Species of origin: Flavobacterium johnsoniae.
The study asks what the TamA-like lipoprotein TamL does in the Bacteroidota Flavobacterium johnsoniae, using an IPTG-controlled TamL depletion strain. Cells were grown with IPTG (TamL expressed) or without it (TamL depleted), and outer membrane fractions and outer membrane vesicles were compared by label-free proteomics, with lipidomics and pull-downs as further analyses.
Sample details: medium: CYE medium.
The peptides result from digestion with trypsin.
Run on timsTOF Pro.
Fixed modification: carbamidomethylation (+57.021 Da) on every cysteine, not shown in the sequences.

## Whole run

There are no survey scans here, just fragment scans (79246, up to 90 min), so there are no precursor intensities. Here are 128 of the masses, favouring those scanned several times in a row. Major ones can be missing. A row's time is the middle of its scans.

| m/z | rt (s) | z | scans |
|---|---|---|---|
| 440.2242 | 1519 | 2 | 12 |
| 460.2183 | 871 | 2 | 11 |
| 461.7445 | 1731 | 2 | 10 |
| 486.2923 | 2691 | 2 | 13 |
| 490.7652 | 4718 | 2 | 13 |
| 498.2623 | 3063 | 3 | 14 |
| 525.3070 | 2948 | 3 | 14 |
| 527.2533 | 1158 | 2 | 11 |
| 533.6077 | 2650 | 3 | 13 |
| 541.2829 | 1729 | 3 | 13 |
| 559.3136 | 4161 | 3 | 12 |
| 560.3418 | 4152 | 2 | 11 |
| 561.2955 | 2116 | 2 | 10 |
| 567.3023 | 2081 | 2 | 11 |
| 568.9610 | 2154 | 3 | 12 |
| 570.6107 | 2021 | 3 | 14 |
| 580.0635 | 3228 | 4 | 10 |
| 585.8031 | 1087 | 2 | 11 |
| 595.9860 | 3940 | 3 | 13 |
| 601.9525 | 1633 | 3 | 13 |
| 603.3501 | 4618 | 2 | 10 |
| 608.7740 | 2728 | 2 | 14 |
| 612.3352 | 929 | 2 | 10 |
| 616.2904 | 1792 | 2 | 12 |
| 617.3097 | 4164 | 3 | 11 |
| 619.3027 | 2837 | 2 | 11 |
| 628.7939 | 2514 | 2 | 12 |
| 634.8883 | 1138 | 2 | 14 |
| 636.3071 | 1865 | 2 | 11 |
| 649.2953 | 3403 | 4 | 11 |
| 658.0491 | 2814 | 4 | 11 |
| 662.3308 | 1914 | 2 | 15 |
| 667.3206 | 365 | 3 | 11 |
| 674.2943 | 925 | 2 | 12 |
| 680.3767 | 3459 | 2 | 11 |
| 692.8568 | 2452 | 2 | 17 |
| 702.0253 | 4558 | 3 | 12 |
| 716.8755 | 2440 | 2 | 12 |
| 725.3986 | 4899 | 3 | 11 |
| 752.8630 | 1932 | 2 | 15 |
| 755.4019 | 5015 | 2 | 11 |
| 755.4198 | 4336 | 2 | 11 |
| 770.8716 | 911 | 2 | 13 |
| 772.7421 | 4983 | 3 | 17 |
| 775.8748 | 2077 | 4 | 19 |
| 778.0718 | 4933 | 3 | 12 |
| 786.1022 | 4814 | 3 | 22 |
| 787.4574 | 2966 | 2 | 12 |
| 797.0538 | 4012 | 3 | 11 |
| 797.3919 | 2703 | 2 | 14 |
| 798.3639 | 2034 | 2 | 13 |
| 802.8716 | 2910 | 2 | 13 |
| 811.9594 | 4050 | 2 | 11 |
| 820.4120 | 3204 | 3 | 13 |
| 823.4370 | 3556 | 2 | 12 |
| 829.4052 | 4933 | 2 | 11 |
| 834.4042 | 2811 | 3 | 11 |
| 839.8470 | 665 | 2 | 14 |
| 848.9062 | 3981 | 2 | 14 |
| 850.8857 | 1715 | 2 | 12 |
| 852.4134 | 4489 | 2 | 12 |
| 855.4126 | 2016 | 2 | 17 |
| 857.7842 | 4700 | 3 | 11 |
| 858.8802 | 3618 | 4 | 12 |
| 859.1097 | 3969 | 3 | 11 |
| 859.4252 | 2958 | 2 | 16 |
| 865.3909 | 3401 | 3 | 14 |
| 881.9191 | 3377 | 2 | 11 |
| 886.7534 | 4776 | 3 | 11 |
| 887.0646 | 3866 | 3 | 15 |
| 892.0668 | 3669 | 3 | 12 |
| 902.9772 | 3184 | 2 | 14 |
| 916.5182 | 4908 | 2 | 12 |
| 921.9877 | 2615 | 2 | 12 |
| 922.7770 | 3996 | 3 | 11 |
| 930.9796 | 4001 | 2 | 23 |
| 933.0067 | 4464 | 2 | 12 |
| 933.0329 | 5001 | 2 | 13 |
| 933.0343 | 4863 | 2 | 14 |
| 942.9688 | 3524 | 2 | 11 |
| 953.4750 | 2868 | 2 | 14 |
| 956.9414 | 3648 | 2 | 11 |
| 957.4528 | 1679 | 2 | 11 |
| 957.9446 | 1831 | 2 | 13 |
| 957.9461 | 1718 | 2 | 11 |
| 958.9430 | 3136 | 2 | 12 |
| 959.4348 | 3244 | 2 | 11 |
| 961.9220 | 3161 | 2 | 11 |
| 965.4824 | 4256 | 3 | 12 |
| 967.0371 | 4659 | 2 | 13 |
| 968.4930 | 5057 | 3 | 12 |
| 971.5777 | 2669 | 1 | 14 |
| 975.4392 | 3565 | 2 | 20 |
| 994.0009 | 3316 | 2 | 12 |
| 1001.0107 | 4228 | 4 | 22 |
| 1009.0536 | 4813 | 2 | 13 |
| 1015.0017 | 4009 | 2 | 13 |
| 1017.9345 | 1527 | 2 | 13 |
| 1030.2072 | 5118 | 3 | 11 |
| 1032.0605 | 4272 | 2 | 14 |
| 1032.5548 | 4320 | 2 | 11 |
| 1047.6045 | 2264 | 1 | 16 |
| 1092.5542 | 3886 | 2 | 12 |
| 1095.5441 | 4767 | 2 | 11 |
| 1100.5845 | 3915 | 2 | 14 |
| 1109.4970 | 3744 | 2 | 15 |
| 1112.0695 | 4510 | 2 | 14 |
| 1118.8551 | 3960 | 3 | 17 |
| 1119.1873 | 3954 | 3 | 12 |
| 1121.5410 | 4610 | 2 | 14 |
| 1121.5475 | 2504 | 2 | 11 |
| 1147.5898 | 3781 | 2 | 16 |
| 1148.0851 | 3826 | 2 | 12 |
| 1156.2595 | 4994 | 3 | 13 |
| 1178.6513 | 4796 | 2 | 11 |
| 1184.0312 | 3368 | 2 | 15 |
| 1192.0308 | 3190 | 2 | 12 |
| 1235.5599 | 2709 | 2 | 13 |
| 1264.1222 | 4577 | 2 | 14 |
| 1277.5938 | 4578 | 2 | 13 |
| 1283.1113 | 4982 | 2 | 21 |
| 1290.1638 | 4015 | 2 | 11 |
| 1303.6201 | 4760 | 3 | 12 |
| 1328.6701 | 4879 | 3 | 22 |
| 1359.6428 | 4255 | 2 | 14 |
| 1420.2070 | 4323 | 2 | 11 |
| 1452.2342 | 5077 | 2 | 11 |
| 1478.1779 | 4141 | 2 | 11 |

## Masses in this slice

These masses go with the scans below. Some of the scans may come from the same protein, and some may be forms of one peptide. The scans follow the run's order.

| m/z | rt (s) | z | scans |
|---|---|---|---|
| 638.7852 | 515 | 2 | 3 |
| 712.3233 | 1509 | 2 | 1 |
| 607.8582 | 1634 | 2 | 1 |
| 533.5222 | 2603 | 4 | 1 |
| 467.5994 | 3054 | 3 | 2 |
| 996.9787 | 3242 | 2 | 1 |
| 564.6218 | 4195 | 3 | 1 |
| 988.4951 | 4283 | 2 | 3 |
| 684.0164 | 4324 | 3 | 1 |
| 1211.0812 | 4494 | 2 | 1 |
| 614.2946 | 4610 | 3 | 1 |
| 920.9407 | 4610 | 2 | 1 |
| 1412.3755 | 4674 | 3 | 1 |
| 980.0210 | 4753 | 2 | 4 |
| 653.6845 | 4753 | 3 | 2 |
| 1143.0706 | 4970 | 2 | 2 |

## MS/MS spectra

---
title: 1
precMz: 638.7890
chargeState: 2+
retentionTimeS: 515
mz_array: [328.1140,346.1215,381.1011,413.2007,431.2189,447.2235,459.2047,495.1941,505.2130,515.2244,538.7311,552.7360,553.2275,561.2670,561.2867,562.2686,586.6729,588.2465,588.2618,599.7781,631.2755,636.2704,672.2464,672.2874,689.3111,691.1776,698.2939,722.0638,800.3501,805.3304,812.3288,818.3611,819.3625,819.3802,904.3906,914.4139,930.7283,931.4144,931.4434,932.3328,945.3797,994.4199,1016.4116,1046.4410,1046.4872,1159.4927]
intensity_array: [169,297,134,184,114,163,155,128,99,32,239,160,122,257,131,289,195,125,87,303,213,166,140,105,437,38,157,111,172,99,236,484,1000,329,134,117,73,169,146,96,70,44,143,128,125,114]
Peak labels: 328.11 b3-H2O, 346.12 b3, 447.22 y4, 459.20 b4, 515.22 y9-NH3(2+), 561.27 y5, 588.25 b5, 672.29 y6-NH3, 689.31 y6, 698.29 b6-H2O, 800.35 y7-H2O, 812.33 b7-H2O, 818.36 y7, 914.41 y8-NH3, 931.44 y8, 945.38 b8, 1016.41 b9, 1046.49 y9
Top hit: ETDLEQNDANK
Posterior probability: 0.99

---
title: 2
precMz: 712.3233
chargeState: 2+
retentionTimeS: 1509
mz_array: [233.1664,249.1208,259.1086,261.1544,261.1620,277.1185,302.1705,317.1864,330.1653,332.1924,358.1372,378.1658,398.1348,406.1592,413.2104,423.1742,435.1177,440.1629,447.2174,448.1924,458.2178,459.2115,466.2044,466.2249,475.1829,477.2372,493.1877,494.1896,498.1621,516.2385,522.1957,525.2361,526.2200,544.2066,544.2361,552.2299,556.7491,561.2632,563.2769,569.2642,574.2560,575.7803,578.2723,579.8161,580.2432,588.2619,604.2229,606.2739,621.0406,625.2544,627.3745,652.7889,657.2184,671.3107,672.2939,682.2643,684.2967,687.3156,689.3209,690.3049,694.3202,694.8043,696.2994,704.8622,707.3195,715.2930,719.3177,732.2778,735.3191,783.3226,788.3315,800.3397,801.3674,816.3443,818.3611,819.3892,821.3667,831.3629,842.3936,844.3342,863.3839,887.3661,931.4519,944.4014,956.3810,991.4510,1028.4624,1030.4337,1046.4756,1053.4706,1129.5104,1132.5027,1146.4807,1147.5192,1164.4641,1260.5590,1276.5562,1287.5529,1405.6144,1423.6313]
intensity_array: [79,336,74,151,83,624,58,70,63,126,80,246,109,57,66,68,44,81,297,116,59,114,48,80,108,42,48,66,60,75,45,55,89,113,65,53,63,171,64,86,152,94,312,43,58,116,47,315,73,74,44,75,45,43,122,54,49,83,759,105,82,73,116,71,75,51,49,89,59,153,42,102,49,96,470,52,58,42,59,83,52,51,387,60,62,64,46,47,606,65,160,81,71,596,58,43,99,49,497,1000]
Against scan 1, the neutral mass is about 147.07 Da heavier. Shared peaks include scan 1's y4, y5, y6, y7, y8 and y9. Moved by the same mass: scan 1's b3 to 493.19 (b4 here), b4 to 606.27 (b5 here), b5 to 735.32 (b6 here).
Peak labels: 249.12 a2, 259.11 b2-H2O, 261.15 y2, 277.12 b2, 330.17 int(TDL), 332.19 y3, 358.14 int(QND), 378.17 b3, 447.22 y4, 466.22 y8(2+), 475.18 b4-H2O, 493.19 b4, 544.24 y5-NH3, 561.26 y5, 574.26 y10(2+), 588.26 b5-H2O, 606.27 b5, 671.31 y6-H2O, 672.29 y6-NH3, 689.32 y6, 707.32 a6, 735.32 b6, 800.34 y7-H2O, 818.36 y7, 863.38 b7, 931.45 y8, 1028.46 y9-H2O, 1046.48 y9, 1129.51 y10-H2O, 1147.52 y10, 1276.56 y11, 1423.63 precursor
Top hit: FETDLEQNDANK
Posterior probability: 0.99

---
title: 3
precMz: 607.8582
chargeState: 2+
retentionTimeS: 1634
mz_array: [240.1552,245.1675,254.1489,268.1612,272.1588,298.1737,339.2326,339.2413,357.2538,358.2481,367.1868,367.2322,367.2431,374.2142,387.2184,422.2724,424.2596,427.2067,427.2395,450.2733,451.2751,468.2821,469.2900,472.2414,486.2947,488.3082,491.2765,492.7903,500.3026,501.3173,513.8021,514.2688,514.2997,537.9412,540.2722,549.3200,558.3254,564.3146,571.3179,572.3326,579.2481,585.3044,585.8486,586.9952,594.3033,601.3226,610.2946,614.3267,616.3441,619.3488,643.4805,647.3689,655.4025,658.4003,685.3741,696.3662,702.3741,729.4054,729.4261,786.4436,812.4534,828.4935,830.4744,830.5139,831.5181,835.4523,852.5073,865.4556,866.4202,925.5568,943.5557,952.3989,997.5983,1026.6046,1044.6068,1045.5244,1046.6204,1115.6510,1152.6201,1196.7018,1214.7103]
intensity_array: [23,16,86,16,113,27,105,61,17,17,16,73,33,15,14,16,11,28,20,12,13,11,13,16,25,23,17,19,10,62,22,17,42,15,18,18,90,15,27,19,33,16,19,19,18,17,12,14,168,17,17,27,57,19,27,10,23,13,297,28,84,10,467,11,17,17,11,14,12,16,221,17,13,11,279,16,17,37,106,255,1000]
Peak labels: 254.15 b3-H2O, 272.16 b3, 367.23 b4-H2O, 427.24 b8-NH3(2+), 468.28 b5-H2O, 486.29 b5, 501.32 y4, 513.80 y9-H2O(2+), 514.30 y9-NH3(2+), 549.32 y10-H2O(2+), 558.33 y10(2+), 616.34 y5, 729.43 y6, 812.45 y7-H2O, 830.47 y7, 852.51 b8-H2O, 925.56 y8-H2O, 943.56 y8, 1026.60 y9-H2O, 1044.61 y9, 1115.65 y10, 1214.71 precursor
Top hit: VATITIDRPTK
Posterior probability: 0.99

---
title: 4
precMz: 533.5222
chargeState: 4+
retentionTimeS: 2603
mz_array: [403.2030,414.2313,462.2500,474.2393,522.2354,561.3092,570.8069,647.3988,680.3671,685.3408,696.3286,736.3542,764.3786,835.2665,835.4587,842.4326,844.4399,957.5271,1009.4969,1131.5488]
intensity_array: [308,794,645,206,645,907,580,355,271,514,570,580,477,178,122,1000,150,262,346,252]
Peak labels: 414.23 int(NISV), 462.25 b4, 561.31 b5, 570.81 y11(2+), 842.43 y8, 1009.50 y20(2+)
Top hit: INPHVMAGGNANISVGHIDSK
Posterior probability: 0.90

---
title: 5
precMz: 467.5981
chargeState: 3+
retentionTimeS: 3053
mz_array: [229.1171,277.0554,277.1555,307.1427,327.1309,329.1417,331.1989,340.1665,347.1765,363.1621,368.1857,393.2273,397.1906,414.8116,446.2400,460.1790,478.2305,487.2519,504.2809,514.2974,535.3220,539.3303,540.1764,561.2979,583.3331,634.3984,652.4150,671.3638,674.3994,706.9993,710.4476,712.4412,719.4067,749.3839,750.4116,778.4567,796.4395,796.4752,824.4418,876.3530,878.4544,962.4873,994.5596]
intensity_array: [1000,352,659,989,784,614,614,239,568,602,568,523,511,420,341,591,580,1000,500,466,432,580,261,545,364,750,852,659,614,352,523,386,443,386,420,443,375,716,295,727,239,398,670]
Peak labels: 277.16 b2, 393.23 int(GVVH), 487.25 b4-NH3, 504.28 b4, 539.33 y5, 652.42 y6, 749.38 b7, 778.46 y8-H2O, 796.48 y8
Top hit: IYINTSGIGVVHK
Posterior probability: 0.90

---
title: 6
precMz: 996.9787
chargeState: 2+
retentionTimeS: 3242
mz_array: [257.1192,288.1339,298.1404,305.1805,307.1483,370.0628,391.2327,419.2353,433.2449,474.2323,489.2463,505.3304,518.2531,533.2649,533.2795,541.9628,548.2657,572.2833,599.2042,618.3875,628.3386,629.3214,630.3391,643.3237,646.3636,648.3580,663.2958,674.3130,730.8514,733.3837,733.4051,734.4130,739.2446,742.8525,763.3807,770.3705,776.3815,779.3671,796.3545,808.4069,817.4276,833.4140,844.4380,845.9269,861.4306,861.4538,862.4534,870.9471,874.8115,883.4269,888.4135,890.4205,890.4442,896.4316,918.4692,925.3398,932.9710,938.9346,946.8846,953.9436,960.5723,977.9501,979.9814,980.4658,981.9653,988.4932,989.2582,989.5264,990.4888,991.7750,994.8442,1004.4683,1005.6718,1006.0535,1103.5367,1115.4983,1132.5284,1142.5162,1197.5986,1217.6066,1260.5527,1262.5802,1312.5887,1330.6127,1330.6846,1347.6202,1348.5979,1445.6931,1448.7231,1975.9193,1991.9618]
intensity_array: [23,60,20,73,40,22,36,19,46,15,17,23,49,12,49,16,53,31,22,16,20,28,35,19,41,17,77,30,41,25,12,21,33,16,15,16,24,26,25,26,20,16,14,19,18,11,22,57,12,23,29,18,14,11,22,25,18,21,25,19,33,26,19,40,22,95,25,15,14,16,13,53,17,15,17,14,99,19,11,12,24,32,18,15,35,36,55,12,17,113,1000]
Peak labels: 288.13 b3-H2O, 305.18 y3, 391.23 a4, 419.24 b4, 433.24 y4, 533.26 b5, 548.27 y5, 628.34 b6-H2O, 629.32 b6-NH3, 646.36 b6, 663.30 y6, 674.31 y12(2+), 730.85 y13(2+), 733.38 b7, 776.38 y7, 779.37 y14-NH3(2+), 861.45 b8, 890.42 y8, 1004.47 y9, 1103.54 b10, 1115.50 y10-NH3, 1132.53 y10, 1217.61 b11, 1330.61 y12-NH3, 1330.68 b12, 1347.62 y12, 1445.69 b13
Top hit: GTFINISQQNNLDDQSAK
Posterior probability: 0.99

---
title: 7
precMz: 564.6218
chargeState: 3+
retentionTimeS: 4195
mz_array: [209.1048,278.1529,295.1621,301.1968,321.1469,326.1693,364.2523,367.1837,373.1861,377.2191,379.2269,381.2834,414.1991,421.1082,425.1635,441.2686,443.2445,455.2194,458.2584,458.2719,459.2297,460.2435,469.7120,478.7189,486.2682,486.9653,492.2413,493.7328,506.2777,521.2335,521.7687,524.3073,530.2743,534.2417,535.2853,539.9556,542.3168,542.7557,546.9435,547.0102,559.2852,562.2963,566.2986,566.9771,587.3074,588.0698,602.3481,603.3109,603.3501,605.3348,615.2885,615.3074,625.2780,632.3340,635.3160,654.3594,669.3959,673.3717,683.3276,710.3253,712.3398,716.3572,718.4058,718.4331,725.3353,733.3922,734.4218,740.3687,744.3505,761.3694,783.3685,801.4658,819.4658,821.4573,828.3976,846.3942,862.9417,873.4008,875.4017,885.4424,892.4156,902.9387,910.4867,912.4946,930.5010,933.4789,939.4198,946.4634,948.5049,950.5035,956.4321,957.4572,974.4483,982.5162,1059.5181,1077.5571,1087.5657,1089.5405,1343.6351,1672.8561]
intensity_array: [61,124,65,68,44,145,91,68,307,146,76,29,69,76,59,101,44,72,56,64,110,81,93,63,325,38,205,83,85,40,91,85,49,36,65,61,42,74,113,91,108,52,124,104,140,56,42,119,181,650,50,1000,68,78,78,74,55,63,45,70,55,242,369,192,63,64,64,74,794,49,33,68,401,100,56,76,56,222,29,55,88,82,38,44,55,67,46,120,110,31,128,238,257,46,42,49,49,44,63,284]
Peak labels: 278.15 y2, 373.19 b3, 377.22 y3, 441.27 int(ILDV), 458.27 a4, 459.23 int(LDVM), 478.72 b8-H2O(2+), 486.27 b4, 492.24 y4, 530.27 y9-H2O(2+), 605.33 y5, 615.31 b5, 716.36 a6, 718.41 y6, 744.35 b6, 801.47 y7-H2O, 819.47 y7, 873.40 b7, 930.50 y8-H2O, 948.50 y8, 956.43 b8-H2O, 974.45 b8, 1059.52 y9-H2O, 1077.56 y9
Top hit: RTDLEEETILDVMK
Posterior probability: 0.99

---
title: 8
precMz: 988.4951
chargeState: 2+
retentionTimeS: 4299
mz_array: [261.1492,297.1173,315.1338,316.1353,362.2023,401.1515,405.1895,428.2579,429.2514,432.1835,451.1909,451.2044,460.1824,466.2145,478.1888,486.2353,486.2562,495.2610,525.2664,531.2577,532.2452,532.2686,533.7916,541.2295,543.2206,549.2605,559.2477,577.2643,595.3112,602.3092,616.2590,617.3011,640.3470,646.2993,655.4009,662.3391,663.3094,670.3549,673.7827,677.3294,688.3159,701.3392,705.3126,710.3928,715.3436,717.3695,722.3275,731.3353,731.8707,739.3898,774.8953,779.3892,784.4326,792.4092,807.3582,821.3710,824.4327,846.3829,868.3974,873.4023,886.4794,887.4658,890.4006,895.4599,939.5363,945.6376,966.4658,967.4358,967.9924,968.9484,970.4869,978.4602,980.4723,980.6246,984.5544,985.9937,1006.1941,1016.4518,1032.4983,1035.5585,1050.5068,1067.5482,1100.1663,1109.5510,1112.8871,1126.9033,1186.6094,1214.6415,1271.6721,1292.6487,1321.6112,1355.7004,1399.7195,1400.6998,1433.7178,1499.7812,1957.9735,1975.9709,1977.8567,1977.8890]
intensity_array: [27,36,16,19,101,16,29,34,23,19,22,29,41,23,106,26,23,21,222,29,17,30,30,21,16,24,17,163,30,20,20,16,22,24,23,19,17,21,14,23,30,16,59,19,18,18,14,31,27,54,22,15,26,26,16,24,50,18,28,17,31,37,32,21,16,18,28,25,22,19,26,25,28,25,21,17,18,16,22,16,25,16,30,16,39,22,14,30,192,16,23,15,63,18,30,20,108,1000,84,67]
Peak labels: 297.12 b3-H2O, 315.13 b3, 362.20 y3, 460.18 b4-H2O, 478.19 b4, 525.27 y4, 559.25 b5-H2O, 577.26 b5, 677.33 a7, 705.31 b7, 739.39 y6, 886.48 y7, 890.40 b9, 895.46 y16(2+), 1214.64 y10, 1271.67 y11, 1321.61 b13-NH3, 1399.72 y13, 1433.72 b14-H2O, 1975.97 precursor
Top hit: EGQYVGAGQSLFTIYTNK
Posterior probability: 0.99

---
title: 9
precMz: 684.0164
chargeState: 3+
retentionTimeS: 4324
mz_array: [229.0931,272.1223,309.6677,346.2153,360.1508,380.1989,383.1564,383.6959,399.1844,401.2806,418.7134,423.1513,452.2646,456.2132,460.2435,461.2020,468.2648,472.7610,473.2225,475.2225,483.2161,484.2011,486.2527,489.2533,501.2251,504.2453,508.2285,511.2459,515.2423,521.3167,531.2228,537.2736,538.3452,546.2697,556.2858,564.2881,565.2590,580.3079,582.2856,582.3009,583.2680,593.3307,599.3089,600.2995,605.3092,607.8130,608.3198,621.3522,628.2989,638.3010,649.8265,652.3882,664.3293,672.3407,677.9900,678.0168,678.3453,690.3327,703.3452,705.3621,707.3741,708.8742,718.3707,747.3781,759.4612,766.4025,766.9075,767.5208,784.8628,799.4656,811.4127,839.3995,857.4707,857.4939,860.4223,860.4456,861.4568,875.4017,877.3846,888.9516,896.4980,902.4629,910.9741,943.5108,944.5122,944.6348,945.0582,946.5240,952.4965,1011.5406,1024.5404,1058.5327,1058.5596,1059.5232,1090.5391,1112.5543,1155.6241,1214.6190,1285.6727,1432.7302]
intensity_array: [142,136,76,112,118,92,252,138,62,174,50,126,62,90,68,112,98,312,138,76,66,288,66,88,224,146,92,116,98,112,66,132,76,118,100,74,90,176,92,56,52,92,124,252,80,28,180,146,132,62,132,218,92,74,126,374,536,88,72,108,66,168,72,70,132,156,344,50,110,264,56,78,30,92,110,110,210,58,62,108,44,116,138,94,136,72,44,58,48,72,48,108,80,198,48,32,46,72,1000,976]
Peak labels: 272.12 int(GVD), 401.28 y3, 501.23 b5-H2O, 521.32 y4-NH3, 538.35 y4, 599.31 y11-NH3(2+), 600.30 b6-H2O, 607.81 y11(2+), 652.39 y5, 678.02 precursor-H2O(3+), 678.35 precursor-NH3(3+), 747.38 b7-H2O, 766.40 y14(2+), 799.47 y6, 860.45 y16(2+), 902.46 y17-NH3(2+), 910.97 y17(2+), 943.51 y8, 952.50 y18-H2O(2+), 1058.53 y9, 1214.62 y11, 1285.67 y12, 1432.73 y13
Top hit: QTTSTVFAGVDSGFNHLIR
Posterior probability: 0.99

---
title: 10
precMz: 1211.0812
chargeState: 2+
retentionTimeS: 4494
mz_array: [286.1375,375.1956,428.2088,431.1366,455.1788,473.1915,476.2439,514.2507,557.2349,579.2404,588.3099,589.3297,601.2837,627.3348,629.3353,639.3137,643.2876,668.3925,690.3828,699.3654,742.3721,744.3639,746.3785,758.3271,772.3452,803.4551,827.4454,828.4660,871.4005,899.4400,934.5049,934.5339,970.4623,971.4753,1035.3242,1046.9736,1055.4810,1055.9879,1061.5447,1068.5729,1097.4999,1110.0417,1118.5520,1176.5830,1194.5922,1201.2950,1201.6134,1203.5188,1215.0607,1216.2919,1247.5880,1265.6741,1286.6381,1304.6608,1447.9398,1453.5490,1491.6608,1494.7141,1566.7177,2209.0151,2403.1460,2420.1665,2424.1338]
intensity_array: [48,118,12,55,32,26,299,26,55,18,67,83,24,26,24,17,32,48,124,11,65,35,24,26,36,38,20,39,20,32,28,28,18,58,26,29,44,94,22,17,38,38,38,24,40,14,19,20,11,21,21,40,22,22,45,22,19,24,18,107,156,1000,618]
Peak labels: 286.14 int(VAD), 375.20 y3, 476.24 y4, 588.31 y10(2+), 589.33 y5, 627.33 b6, 690.38 y6, 742.37 b7, 803.46 y7, 970.46 b9, 1046.97 y18-NH3(2+), 1055.48 y18(2+), 1055.99 y18(2+)+i, 1061.54 y9, 1286.64 y11-H2O, 1566.72 y13, 2209.02 y19
Top hit: VIVADEDLDFENEEITLTEAR
Posterior probability: 0.99

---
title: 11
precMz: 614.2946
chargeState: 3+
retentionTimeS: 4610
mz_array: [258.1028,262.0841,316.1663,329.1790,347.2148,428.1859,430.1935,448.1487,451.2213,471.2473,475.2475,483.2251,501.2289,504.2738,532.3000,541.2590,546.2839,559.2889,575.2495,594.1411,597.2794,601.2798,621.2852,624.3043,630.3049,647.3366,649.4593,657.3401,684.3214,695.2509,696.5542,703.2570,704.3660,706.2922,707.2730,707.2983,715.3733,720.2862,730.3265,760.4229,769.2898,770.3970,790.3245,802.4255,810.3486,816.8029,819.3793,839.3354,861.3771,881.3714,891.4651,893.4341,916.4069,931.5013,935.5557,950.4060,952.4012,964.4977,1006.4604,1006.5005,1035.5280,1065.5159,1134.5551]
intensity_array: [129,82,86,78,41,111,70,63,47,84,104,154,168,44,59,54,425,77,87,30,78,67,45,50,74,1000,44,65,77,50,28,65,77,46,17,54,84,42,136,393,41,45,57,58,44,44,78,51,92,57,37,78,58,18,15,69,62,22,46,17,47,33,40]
Peak labels: 329.18 y3-NH3, 430.19 int(TAEQ), 475.25 y4, 546.28 y5, 559.29 y11-NH3(2+), 624.30 y12-H2O(2+), 630.30 y6-NH3, 647.34 y6, 707.30 b6, 760.42 y7, 790.32 b7-H2O, 861.38 b8-H2O, 891.47 y8, 950.41 b9
Top hit: AMEMIMTAAMITAEQAK
Posterior probability: 0.90

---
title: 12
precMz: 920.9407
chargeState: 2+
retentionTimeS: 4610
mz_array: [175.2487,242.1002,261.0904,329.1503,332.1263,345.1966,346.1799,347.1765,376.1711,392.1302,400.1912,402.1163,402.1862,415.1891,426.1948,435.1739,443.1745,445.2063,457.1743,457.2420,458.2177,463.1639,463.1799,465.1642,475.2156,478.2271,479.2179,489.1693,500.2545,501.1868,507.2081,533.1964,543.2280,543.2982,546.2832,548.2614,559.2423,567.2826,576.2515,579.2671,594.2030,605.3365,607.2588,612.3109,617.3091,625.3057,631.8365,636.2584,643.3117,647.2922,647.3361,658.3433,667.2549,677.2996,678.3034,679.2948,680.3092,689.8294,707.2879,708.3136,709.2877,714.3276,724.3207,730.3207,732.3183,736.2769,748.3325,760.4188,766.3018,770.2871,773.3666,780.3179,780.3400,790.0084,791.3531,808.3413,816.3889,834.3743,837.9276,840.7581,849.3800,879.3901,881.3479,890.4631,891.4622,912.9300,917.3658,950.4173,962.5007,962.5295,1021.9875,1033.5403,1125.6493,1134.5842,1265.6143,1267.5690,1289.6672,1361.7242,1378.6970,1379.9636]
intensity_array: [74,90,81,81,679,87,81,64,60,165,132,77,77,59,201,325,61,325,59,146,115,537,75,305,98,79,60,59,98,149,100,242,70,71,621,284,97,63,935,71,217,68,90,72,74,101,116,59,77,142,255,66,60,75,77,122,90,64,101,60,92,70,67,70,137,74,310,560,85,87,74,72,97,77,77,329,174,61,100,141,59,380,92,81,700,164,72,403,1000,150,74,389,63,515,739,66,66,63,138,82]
The same neutral mass as scan 11, at another charge and at about the same time. Recurring here: that scan's b6, b9, y5, y6, y7 and y8.
Peak labels: 261.09 int(ME), 332.13 b3, 346.18 int(IMT), 376.17 int(MIM), 392.13 int(MEM), 435.17 a4, 457.24 y4-H2O, 458.22 y4-NH3, 463.16 b4, 546.28 y5, 576.25 b5, 647.34 y6, 679.29 a6, 707.29 b6, 760.42 y7, 780.34 a7, 808.34 b7, 879.39 b8, 891.46 y8, 950.42 b9, 962.50 y9, 1033.54 y10, 1134.58 y11, 1265.61 y12, 1378.70 y13
Top hit: AMEMIMTAAMITAEQAK
Posterior probability: 0.99

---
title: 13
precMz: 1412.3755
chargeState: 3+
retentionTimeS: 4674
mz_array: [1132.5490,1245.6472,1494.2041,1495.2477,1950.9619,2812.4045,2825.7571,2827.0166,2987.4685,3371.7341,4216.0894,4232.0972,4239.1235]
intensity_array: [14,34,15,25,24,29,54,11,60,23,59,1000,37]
Peak labels: none made
Top hit: none found

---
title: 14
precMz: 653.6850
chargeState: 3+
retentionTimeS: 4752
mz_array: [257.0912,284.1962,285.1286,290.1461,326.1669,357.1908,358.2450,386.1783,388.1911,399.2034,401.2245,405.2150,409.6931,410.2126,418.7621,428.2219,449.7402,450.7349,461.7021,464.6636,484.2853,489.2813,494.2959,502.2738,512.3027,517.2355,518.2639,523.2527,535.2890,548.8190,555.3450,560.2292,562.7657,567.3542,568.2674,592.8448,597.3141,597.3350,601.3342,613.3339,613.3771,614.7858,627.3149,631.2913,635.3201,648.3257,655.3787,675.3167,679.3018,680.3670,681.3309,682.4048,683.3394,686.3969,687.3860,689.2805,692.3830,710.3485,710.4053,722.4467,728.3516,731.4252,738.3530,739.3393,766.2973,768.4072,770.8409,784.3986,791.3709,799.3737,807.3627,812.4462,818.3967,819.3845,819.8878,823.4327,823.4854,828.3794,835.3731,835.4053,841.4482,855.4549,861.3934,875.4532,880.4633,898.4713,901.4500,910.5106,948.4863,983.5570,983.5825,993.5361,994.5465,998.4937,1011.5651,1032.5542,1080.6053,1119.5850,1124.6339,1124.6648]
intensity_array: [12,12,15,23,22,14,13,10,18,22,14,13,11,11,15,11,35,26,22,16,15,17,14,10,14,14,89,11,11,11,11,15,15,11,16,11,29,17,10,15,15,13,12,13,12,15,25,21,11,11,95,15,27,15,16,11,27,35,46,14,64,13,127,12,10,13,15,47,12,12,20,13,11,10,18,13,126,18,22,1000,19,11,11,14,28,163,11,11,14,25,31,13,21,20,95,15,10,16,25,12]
Peak labels: 284.20 int(LGL), 399.20 b4, 409.69 y8-NH3(2+), 518.26 y5, 627.31 b6, 681.33 y6, 710.35 b7-H2O, 738.35 y7, 823.43 b8-H2O, 835.41 y8, 841.45 b8, 880.46 b9-H2O, 898.47 b9, 948.49 y9, 983.56 a10, 993.54 b10-H2O, 1011.57 b10, 1124.63 b11
Top hit: MGLPEVTLGLIPGYGGTQR
Posterior probability: 0.99

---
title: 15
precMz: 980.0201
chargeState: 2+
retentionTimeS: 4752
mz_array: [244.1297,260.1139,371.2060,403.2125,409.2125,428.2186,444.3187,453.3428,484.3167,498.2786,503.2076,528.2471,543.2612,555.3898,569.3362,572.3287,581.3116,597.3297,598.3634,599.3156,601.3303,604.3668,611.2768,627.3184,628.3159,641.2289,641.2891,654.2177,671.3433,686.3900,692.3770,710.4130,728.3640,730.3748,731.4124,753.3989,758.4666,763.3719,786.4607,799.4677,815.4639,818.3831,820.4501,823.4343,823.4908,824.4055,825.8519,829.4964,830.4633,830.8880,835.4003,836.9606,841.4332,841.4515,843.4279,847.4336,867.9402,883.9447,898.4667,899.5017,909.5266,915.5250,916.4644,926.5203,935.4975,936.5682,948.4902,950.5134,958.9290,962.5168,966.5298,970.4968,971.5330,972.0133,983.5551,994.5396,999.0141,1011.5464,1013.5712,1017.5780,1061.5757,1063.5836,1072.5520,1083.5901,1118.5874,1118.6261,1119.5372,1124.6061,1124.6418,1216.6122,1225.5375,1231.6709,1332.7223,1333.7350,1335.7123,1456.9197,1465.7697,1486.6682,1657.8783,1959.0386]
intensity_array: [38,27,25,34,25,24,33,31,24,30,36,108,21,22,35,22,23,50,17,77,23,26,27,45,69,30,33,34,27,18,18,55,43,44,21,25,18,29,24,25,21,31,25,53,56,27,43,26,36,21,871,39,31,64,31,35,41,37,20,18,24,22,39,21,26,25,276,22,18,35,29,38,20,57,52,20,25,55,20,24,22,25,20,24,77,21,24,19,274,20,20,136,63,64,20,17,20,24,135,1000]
Same neutral mass as scan 14, in a different charge state and at about the same time. Recurring here: that scan's b6, b8, b9, b10, b11, y8 and y9.
Peak labels: 528.25 b5, 599.32 a6, 627.32 b6, 728.36 b7, 818.38 y8-NH3, 820.45 y16-H2O(2+), 823.43 b8-H2O, 835.40 y8, 841.45 b8, 898.47 b9, 948.49 y9, 983.56 a10, 1011.55 b10, 1061.58 y10, 1118.59 y11, 1124.64 b11, 1231.67 y12, 1332.72 y13, 1333.74 y13+i, 1657.88 y16, 1959.04 precursor
Top hit: MGLPEVTLGLIPGYGGTQR
Posterior probability: 0.90

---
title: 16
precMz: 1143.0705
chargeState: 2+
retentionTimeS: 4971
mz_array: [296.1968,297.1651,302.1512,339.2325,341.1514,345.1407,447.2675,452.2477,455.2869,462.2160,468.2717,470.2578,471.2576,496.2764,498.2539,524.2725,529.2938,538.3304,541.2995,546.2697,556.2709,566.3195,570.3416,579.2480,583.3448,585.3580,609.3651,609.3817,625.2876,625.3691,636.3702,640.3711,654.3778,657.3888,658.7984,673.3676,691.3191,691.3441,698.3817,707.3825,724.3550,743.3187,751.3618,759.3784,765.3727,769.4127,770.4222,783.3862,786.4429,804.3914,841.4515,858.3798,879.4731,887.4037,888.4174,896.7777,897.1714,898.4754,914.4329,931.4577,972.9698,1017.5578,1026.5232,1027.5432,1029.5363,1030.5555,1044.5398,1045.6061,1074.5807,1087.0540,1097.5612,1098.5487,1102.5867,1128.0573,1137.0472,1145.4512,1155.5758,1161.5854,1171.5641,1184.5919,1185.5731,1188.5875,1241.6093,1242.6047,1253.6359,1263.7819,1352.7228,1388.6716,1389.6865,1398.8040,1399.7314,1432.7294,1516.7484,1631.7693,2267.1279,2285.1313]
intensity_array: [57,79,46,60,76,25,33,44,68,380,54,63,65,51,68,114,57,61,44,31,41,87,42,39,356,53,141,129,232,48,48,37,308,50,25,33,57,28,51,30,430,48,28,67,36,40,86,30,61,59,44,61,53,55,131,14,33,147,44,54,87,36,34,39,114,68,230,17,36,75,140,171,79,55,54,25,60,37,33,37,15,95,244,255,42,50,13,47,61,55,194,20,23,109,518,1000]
Peak labels: 452.25 b4-H2O, 462.22 y4, 470.26 b4, 566.32 b5-NH3, 583.34 b5, 625.29 y5, 636.37 b6-H2O, 654.38 b6, 724.36 y6, 769.41 b7, 879.47 b8-H2O, 887.40 y7, 1026.52 b9-H2O, 1044.54 b9, 1097.56 y9, 1171.56 b11-NH3, 1184.59 y10, 1188.59 b11, 1241.61 y11, 1242.60 y11+i, 1388.67 y12, 1389.69 y12+i, 1516.75 y13, 1631.77 y14, 2285.13 precursor
Top hit: DLLQLADQFGSPLYVYDAEK
Posterior probability: 0.99

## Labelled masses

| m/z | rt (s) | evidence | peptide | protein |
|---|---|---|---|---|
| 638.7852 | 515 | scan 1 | ETDLEQNDANK | Lipoprotein (A0A1M5NWZ3) |
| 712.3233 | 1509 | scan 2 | FETDLEQNDANK | Lipoprotein (A0A1M5NWZ3) |
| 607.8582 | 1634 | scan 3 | VATITIDRPTK | Enoyl-CoA hydratase/isomerase (A5FLF7) |
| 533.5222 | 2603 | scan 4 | INPHVMAGGNANISVGHIDSK | lysA |
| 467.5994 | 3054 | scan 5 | IYINTSGIGVVHK | Hydrogenase expression/formation protein HypE (A5FD00) |
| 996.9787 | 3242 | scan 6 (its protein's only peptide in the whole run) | GTFINISQQNNLDDQSAK | DUF4350 domain-containing protein (A0A1M5PTY6) (rests on one peptide) |
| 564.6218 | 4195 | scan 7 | RTDLEEETILDVMK | nusA |
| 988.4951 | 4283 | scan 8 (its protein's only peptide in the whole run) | EGQYVGAGQSLFTIYTNK | Hypothetical lipoprotein (A5FFD2) (rests on one peptide) |
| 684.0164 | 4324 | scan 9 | QTTSTVFAGVDSGFNHLIR | lysA |
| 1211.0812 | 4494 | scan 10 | VIVADEDLDFENEEITLTEAR | nusA |
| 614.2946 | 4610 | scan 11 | AMEMIMTAAMITAEQAK | Enoyl-CoA hydratase/isomerase (A5FLF7) |
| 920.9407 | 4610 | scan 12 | AMEMIMTAAMITAEQAK | Enoyl-CoA hydratase/isomerase (A5FLF7) |
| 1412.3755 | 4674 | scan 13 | unknown | - |
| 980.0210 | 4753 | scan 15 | MGLPEVTLGLIPGYGGTQR | Enoyl-CoA hydratase/isomerase (A5FLF7) |
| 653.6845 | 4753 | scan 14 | MGLPEVTLGLIPGYGGTQR | Enoyl-CoA hydratase/isomerase (A5FLF7) |
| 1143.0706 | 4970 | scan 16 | DLLQLADQFGSPLYVYDAEK | lysA |

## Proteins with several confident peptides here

- Scans 1 and 2: 2 peptides of Lipoprotein (SAMN05444388_105153, A0A1M5NWZ3). These scans cover residues 65-76 of its 135 residues.
- Scans 3, 11, 12, 14 and 15: 3 peptides of Enoyl-CoA hydratase/isomerase (Fjoh_0936, A5FLF7). These scans cover residues 14-24, 131-149 and 159-175 of its 260 residues.
- Scans 4, 9 and 16: 3 peptides of Diaminopimelate decarboxylase (lysA, A0A1M5PYZ0). These scans cover residues 5-24, 134-154 and 280-298 of its 407 residues.
- Scans 7 and 10: 2 peptides of Transcription termination/antitermination protein NusA (nusA, A0A1M5G7I2). These scans cover residues 64-84 and 396-409 of its 417 residues.